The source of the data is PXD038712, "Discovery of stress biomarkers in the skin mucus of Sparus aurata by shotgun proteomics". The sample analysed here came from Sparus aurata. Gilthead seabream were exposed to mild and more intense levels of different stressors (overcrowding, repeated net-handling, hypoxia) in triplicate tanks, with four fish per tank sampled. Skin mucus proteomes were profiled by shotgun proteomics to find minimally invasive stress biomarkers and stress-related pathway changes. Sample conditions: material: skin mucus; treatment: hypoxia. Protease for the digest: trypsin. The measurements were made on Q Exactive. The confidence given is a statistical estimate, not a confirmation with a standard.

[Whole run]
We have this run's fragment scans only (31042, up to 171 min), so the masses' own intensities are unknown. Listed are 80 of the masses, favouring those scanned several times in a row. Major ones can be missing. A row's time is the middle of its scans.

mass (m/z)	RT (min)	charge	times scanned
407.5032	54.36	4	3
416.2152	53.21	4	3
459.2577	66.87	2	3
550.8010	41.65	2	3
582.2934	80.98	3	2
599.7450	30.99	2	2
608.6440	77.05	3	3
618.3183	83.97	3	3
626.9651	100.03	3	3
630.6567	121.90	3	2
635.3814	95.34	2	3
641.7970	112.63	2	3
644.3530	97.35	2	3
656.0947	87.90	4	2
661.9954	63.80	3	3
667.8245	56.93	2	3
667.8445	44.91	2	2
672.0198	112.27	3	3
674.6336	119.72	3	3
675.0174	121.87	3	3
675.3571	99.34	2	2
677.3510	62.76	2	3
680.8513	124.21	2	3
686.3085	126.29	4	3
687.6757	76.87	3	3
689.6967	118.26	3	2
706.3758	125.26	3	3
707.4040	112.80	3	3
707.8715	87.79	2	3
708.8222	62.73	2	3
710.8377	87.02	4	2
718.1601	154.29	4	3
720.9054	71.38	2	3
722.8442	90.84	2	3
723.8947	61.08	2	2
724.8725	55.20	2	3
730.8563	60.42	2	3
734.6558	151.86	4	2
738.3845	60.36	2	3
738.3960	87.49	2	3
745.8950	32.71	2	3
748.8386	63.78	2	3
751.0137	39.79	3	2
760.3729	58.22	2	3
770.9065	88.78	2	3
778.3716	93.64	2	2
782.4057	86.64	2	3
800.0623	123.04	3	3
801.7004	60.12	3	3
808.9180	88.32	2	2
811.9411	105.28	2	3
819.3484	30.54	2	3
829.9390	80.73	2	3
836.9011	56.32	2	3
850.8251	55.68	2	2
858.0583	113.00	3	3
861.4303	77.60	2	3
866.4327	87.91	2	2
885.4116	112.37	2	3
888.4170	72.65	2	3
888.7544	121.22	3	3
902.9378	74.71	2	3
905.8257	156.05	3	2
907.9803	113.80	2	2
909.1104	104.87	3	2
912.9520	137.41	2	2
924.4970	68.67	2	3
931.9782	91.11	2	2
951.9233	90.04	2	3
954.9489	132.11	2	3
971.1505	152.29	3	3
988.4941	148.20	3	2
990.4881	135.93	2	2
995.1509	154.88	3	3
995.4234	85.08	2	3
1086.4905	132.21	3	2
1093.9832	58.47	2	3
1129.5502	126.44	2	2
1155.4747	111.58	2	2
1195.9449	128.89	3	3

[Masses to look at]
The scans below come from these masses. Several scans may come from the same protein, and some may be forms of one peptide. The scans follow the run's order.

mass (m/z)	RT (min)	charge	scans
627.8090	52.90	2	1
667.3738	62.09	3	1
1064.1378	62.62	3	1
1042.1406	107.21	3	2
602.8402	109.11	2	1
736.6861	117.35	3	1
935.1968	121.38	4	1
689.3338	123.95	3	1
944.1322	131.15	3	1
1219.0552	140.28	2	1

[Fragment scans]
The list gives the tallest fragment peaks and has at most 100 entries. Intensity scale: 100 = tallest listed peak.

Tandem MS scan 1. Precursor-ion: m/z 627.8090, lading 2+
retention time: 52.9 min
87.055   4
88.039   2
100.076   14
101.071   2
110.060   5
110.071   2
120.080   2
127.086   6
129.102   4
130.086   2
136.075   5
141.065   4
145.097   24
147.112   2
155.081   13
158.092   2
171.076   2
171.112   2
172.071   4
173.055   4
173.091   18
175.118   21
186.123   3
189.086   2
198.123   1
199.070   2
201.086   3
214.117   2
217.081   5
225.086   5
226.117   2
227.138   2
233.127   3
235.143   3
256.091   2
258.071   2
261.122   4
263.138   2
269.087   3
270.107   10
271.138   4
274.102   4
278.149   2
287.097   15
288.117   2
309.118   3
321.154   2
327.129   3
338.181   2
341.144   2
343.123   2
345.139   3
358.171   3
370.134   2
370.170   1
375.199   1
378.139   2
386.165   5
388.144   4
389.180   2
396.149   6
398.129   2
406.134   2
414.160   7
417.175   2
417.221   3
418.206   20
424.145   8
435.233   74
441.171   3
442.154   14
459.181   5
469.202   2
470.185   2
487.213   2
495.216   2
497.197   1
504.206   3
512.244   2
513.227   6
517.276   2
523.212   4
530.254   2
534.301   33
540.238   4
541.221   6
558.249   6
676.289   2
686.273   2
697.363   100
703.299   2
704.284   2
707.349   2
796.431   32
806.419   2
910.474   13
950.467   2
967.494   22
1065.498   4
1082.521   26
Candidate: ATDGNVYVPYR (confident, 99%)
Annotation: 87.06 -> immonium N, 88.04 -> immonium D, 136.08 -> immonium Y, 145.10 -> a2, 155.08 -> b2-H2O, 158.09 -> y1-NH3, 172.07 -> int GN, 173.06 -> int DG, 173.09 -> b2, 175.12 -> y1, 186.12 -> int NV-CO, 189.09 -> int TD-CO, 199.07 -> int TD-H2O, 214.12 -> int NV, 217.08 -> int TD, 233.13 -> int PY-CO, 235.14 -> int VY-CO, 256.09 -> int TDG-H2O, 261.12 -> int PY, 263.14 -> int VY, 270.11 -> b3-H2O, 271.14 -> int GNV, 274.10 -> int TDG, 287.10 -> int DGN, 288.12 -> b3, 321.15 -> y2-NH3, 327.13 -> b4-H2O, 338.18 -> y2, 345.14 -> b4, 386.17 -> int DGNV, 388.14 -> int TDGN, 417.22 -> y3-H2O, 418.21 -> y3-NH3, 435.23 -> y3, 441.17 -> b5-H2O, 442.15 -> b5-NH3, 459.18 -> b5, 517.28 -> y4-NH3, 530.25 -> a6, 534.30 -> y4, 540.24 -> b6-H2O, 541.22 -> b6-NH3, 558.25 -> b6, 697.36 -> y5, 703.30 -> b7-H2O, 704.28 -> b7-NH3, 796.43 -> y6, 910.47 -> y7, 950.47 -> y8-NH3, 967.49 -> y8, 1065.50 -> y9-NH3, 1082.52 -> y9

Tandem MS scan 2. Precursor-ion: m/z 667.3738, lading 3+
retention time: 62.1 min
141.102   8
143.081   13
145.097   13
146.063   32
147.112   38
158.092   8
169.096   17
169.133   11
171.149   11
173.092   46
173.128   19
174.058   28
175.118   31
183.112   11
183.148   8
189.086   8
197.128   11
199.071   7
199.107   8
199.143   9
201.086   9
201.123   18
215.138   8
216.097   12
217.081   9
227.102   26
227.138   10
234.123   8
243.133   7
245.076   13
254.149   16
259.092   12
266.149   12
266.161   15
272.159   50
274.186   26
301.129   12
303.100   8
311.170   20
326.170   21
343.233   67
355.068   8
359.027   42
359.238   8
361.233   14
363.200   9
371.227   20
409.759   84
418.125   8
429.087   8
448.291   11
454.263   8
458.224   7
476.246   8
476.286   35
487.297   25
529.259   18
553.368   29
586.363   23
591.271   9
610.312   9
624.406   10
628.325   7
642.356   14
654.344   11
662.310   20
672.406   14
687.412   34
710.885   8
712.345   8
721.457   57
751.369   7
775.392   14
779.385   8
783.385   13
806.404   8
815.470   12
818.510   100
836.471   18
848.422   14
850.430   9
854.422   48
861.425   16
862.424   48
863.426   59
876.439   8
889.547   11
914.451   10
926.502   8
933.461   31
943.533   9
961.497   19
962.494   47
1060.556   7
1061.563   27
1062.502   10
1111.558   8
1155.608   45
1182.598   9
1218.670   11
Candidate: ISQPEVKEEAAPPAPIPVK (confident, 99%)
Annotation: 147.11 -> y1, 173.13 -> a2, 183.11 -> b2-H2O, 201.12 -> b2, 266.15 -> int APP, 311.17 -> b3-H2O, 326.17 -> int PEV, 343.23 -> y3, 361.23 -> y7 2+, 363.20 -> int PPAP, 409.76 -> y8 2+, 454.26 -> int PEVK, 458.22 -> int KEEA, 476.29 -> int PPAPI, 553.37 -> y5, 624.41 -> y6, 654.34 -> b6, 712.35 -> int PEVKEE, 721.46 -> y7, 818.51 -> y8, 836.47 -> y16 2+, 889.55 -> y9, 1111.56 -> b10, 1182.60 -> b11, 1218.67 -> y12
Probably co-isolated: TAVVVGTVTDDVR (2+), giving 173.09 -> b2, 175.12 -> y1, 272.16 -> b3, 274.19 -> y2, 371.23 -> b4, 862.42 -> y8, 961.50 -> y9, 1060.56 -> y10

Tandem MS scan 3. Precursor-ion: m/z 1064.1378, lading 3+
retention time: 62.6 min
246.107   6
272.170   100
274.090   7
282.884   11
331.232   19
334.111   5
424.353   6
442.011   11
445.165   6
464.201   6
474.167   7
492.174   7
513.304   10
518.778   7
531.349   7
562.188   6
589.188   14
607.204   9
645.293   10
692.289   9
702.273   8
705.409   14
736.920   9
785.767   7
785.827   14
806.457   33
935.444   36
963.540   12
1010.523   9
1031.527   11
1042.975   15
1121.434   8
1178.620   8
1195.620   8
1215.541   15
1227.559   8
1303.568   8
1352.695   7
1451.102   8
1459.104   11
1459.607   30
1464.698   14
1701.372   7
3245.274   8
Candidate: SGTMDDISQGEGSSQNDESSSQR[+0.9840]TSSTVLAK (possible, 40%)
Annotation: 246.11 -> b3, 331.23 -> y3, 445.17 -> int SQND, 474.17 -> b5-H2O, 492.17 -> b5, 531.35 -> y5, 589.19 -> b6-H2O, 607.20 -> b6, 702.27 -> b7-H2O, 705.41 -> y7, 806.46 -> y8, 963.54 -> y9, 1121.43 -> b11, 1178.62 -> y11, 1352.70 -> y13, 1464.70 -> y14-NH3

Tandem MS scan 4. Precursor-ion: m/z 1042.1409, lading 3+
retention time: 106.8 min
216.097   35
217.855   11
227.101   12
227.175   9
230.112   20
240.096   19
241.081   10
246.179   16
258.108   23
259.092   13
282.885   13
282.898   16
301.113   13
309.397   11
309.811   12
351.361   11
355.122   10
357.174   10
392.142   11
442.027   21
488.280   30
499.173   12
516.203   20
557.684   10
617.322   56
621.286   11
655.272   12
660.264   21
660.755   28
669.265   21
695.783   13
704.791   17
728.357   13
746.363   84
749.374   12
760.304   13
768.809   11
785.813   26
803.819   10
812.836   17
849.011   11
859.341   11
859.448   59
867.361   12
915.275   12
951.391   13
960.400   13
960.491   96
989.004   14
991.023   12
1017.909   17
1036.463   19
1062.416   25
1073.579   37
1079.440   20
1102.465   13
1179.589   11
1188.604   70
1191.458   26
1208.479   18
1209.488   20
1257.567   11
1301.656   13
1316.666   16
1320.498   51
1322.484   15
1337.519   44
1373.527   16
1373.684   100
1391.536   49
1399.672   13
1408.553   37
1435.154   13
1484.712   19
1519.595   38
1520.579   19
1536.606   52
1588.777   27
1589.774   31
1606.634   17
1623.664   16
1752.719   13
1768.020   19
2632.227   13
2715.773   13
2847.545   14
Candidate: QEFEERMEEEAQSQGQDLTLEENQVK (confident, 99%)
Annotation: 216.10 -> int QS, 230.11 -> a2, 240.10 -> b2-H2O, 241.08 -> b2-NH3, 246.18 -> y2, 258.11 -> b2, 259.09 -> int EE, 301.11 -> int GQD, 357.17 -> int QDL, 488.28 -> y4, 516.20 -> b4-H2O, 617.32 -> y5, 660.26 -> b10-H2O 2+, 660.76 -> b10-NH3 2+, 669.27 -> b10 2+, 695.78 -> b11-H2O 2+, 704.79 -> b11 2+, 728.36 -> y6-H2O, 746.36 -> y6, 760.30 -> b12-NH3 2+, 768.81 -> b12 2+, 803.82 -> b13-NH3 2+, 859.45 -> y7, 867.36 -> b14-H2O 2+, 960.49 -> y8, 1017.91 -> b17-NH3 2+, 1036.46 -> p-NH3 3+, 1062.42 -> b8-NH3, 1073.58 -> y9, 1079.44 -> b8, 1188.60 -> y10, 1191.46 -> b9-NH3, 1208.48 -> b9, 1209.49 -> b9 isotope, 1316.67 -> y11, 1320.50 -> b10-NH3, 1337.52 -> b10, 1373.68 -> y12, 1391.54 -> b11-NH3, 1408.55 -> b11, 1484.71 -> y13-NH3, 1519.60 -> b12-NH3, 1536.61 -> b12, 1588.78 -> y14, 1589.77 -> y14 isotope, 1606.63 -> b13-NH3, 1623.66 -> b13

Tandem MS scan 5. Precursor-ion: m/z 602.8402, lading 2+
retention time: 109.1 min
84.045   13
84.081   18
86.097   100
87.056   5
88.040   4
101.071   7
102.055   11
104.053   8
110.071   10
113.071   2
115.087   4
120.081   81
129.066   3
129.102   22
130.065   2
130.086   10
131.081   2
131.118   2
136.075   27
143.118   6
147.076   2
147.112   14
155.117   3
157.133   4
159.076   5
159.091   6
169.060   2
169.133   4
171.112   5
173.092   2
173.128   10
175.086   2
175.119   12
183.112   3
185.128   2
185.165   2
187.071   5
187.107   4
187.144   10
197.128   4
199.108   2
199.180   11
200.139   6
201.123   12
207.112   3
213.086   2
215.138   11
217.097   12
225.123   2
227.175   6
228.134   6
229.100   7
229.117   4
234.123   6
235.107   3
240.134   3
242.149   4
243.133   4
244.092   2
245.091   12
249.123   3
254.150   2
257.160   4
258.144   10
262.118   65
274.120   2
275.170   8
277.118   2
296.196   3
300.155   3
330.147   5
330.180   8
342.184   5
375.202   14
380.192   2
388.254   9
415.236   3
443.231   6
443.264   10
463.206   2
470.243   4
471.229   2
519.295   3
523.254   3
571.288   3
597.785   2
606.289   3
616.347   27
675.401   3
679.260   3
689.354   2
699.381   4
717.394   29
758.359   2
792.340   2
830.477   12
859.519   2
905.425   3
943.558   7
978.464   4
Candidate: FNLITPMIQK (confident, 99%)
Annotation: 84.05 -> immonium Q-NH3, 84.08 -> immonium K-NH3, 86.10 -> immonium L/I, 87.06 -> immonium N, 101.07 -> immonium Q, 104.05 -> immonium M, 120.08 -> immonium F, 129.10 -> y1-H2O, 130.09 -> y1-NH3, 147.11 -> y1, 171.11 -> int TP-CO, 187.14 -> int IT-CO, 197.13 -> int IT-H2O, 199.11 -> int TP, 199.18 -> int LI-CO, 200.14 -> int NL-CO, 215.14 -> int IT, 227.18 -> int LI, 228.13 -> int NL, 229.10 -> int PM, 234.12 -> a2, 242.15 -> int IQ, 245.09 -> b2-NH3, 257.16 -> y2-H2O, 258.14 -> y2-NH3, 262.12 -> b2, 275.17 -> y2, 330.15 -> int TPM, 342.18 -> int PMI, 375.20 -> b3, 388.25 -> y3, 443.23 -> int ITPM, 470.24 -> int PMIQ, 519.30 -> y4, 616.35 -> y5, 699.38 -> y6-H2O, 717.39 -> y6, 830.48 -> y7, 943.56 -> y8

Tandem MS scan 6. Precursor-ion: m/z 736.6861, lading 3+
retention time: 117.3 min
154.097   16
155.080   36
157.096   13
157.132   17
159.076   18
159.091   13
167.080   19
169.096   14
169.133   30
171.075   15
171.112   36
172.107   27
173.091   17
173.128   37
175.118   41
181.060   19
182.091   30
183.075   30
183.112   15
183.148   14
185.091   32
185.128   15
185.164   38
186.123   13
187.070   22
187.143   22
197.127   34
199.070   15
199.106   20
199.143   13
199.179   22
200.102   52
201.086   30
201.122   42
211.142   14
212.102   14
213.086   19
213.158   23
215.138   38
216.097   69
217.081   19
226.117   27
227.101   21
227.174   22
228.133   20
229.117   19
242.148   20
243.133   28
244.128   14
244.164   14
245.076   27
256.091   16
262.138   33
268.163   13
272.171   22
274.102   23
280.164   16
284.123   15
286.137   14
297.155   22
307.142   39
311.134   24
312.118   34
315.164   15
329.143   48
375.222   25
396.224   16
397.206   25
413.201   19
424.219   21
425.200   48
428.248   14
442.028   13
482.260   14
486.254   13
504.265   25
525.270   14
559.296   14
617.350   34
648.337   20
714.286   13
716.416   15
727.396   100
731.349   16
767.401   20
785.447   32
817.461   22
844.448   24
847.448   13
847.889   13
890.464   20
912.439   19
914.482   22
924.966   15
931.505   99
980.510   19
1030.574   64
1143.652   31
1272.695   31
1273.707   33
Candidate: ADSLKDEMDEALNKVEIC[+57.0215]K (probable, 90%)
Annotation: 159.08 -> a2, 187.07 -> b2, 256.09 -> b3-H2O, 274.10 -> b3, 307.14 -> y2, 648.34 -> y5, 890.46 -> y7

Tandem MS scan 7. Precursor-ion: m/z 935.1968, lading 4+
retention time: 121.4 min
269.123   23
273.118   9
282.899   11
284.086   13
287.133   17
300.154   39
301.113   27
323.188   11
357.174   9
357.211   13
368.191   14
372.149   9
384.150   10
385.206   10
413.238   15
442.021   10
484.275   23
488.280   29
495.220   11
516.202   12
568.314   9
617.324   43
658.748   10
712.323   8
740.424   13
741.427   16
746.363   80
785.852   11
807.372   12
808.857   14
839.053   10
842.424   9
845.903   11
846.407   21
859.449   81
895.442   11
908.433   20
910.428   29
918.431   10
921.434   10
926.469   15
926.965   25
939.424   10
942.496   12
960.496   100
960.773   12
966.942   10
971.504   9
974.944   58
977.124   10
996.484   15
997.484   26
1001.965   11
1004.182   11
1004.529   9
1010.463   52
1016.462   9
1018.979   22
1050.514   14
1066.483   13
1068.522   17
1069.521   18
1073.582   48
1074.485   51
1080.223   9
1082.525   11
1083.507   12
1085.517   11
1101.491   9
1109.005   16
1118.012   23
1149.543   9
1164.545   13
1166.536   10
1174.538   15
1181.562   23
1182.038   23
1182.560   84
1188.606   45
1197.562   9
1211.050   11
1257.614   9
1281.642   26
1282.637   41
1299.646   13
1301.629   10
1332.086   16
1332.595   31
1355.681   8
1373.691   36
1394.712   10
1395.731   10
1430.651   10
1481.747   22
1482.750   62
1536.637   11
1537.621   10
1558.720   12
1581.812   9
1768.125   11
Candidate: AVELAKQEFEERMEEEAQSQGQDLTLEENQVK with an M+2 precursor (confident, 98%)
Annotation: 269.12 -> int AQS-H2O, 273.12 -> int SQG, 287.13 -> int AQS, 300.15 -> b3, 301.11 -> int GQD, 357.17 -> int QDL, 357.21 -> y3-NH3, 372.15 -> int ENQ, 413.24 -> b4, 484.28 -> b5, 488.28 -> y4, 617.32 -> y5, 740.42 -> b7, 741.43 -> b7 isotope, 746.36 -> y6, 807.37 -> b21 3+, 842.42 -> y7-NH3, 845.90 -> b14 2+, 846.41 -> b14 2+ isotope, 859.45 -> y7, 910.43 -> b15 2+, 942.50 -> y8-H2O, 960.50 -> y8, 974.94 -> b16 2+, 1001.97 -> b17-NH3 2+, 1010.46 -> b17 2+, 1073.58 -> y9, 1074.49 -> b18 2+, 1083.51 -> b28 3+, 1109.01 -> b19-H2O 2+, 1118.01 -> b19 2+, 1182.04 -> b20 2+, 1188.61 -> y10, 1299.65 -> y11-NH3, 1332.09 -> b23 2+, 1332.60 -> b23 2+ isotope, 1355.68 -> y12-H2O, 1373.69 -> y12, 1430.65 -> b25-NH3 2+

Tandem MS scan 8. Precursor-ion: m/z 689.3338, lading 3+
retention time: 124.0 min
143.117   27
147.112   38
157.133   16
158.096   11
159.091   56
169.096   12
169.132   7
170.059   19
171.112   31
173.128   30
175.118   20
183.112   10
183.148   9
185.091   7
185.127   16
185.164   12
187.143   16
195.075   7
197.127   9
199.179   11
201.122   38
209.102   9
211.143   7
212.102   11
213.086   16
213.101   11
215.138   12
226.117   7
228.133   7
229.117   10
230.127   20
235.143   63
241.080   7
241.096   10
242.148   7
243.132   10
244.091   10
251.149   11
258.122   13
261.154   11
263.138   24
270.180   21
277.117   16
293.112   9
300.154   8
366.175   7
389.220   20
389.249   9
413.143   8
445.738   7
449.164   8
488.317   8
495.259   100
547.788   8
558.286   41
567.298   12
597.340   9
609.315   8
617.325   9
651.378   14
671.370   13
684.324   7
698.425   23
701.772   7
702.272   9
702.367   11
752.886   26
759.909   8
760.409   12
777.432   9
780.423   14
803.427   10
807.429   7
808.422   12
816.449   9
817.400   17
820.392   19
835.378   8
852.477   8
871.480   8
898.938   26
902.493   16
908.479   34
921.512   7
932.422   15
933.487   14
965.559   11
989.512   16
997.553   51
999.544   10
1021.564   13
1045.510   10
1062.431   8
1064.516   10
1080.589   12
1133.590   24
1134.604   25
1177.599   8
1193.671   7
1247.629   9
Candidate: WAGDFELNPDLHLPAENK (probable, 90%)
Annotation: 147.11 -> y1, 159.09 -> immonium W, 230.13 -> a2, 258.12 -> b2, 261.15 -> y2, 558.29 -> y5, 567.30 -> y10 2+, 671.37 -> y6, 808.42 -> y7, 921.51 -> y8, 1133.59 -> y10, 1247.63 -> y11

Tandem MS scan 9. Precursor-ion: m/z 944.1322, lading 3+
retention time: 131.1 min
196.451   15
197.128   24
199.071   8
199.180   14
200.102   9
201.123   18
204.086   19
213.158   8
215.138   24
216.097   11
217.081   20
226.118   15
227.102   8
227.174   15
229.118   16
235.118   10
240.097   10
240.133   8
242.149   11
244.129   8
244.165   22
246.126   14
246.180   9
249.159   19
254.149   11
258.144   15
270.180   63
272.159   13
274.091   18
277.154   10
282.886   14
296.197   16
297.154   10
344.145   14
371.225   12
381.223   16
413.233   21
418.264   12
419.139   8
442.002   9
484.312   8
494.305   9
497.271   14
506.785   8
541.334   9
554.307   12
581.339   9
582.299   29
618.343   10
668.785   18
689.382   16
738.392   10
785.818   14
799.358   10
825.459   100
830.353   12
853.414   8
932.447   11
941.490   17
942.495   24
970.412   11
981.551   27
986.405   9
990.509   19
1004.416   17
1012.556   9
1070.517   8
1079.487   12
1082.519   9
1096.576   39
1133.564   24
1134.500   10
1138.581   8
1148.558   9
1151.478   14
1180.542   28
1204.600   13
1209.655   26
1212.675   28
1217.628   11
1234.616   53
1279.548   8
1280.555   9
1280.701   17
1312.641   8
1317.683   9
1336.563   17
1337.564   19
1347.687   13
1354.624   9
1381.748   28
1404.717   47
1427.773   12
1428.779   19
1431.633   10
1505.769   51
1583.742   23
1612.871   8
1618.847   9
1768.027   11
Candidate: DTSDKPADSSFQGITALDGVPFSLHPK (confident, 99%)
Annotation: 199.07 -> b2-H2O, 217.08 -> b2, 244.17 -> y2, 254.15 -> int GVP, 272.16 -> int GIT, 381.22 -> y3, 413.23 -> y7 2+, 419.14 -> b4, 494.31 -> y4, 581.34 -> y5, 582.30 -> int PFSLH, 668.79 -> b13 2+, 825.46 -> y7, 830.35 -> b8, 981.55 -> y9, 986.41 -> b10-H2O, 1004.42 -> b10, 1096.58 -> y10, 1133.56 -> y22-H2O 2+, 1151.48 -> b11, 1209.66 -> y11, 1279.55 -> b12, 1280.56 -> b12 isotope, 1280.70 -> y12, 1336.56 -> b13, 1337.56 -> b13 isotope, 1381.75 -> y13, 1431.63 -> b14-H2O

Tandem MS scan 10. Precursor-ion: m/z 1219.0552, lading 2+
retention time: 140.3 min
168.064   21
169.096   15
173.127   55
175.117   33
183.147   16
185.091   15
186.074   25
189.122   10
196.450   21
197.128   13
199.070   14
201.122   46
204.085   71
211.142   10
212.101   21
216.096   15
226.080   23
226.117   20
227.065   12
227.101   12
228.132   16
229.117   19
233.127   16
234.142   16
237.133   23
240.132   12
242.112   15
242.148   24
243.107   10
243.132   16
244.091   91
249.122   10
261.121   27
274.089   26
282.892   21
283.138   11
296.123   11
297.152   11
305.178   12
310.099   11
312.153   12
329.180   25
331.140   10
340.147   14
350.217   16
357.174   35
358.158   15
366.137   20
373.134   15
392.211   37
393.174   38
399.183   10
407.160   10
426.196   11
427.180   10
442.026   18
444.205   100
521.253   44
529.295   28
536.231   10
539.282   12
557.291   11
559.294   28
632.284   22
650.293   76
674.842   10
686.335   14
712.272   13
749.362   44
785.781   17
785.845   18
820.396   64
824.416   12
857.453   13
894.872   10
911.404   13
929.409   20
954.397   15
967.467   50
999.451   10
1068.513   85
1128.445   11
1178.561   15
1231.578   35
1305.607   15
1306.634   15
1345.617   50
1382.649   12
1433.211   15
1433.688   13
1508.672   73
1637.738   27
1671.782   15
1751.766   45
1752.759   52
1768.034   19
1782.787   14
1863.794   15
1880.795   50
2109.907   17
Candidate: SLQDIENEYNYTFAVEESASK (confident, 99%)
Annotation: 173.13 -> a2, 201.12 -> b2, 216.10 -> int QD-CO, 229.12 -> int DI, 234.14 -> y2, 242.15 -> int LQ, 243.13 -> int IE, 244.09 -> int QD, 249.12 -> int TF, 305.18 -> y3, 312.15 -> b3-NH3, 329.18 -> b3, 340.15 -> int DIE-H2O, 357.17 -> int LQD, 358.16 -> int DIE, 373.13 -> int ENE, 392.21 -> y4, 426.20 -> b4-H2O, 427.18 -> b4-NH3, 444.21 -> b4, 521.25 -> y5, 529.30 -> a5, 539.28 -> b5-H2O, 557.29 -> b5, 632.28 -> y6-H2O, 650.29 -> y6, 686.34 -> b6, 749.36 -> y7, 820.40 -> y8, 911.40 -> b8-H2O, 929.41 -> b8, 967.47 -> y9, 1068.51 -> y10, 1231.58 -> y11, 1345.62 -> y12, 1508.67 -> y13, 1637.74 -> y14, 1751.77 -> y15, 1752.76 -> y15 isotope, 1863.79 -> y16-NH3, 1880.80 -> y16

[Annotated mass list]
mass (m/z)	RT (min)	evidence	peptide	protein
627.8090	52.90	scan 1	ATDGNVYVPYR	Metalloendopeptidase (A0A671UL10)
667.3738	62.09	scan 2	ISQPEVKEEAAPPAPIPVK	JPT2
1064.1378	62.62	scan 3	SGTMDDISQGEGSSQNDESSSQR[+0.9840]TSSTVLAK (only a guess)	SMC1A, if the peptide is right
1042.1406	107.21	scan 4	QEFEERMEEEAQSQGQDLTLEENQVK	SMC1A
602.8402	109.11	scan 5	FNLITPMIQK	NRDC
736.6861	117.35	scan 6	ADSLKDEMDEALNKVEIC[+57.0215]K	arhgap17b
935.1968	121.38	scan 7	AVELAKQEFEERMEEEAQSQGQDLTLEENQVK with an M+2 precursor	SMC1A
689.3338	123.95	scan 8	WAGDFELNPDLHLPAENK	NRDC
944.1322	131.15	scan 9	DTSDKPADSSFQGITALDGVPFSLHPK	mvb12a
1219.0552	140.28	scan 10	SLQDIENEYNYTFAVEESASK	mvb12a

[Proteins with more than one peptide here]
- Scans 4 and 7: 2 peptides of Structural maintenance of chromosomes protein (SMC1A, A0A671XB76). These scans cover residues 342-373 of its 1231 residues. Scan 3 may belong here too.
- Scans 5 and 8: 2 peptides of Nardilysin b (N-arginine dibasic convertase) (NRDC, A0A671VPY5). These scans cover residues 586-603 and 650-659 of its 1100 residues.
- Scans 9 and 10: 2 peptides of Multivesicular body subunit 12A (mvb12a, A0A671WEV6). These scans cover residues 249-275 and 298-318 of its 333 residues.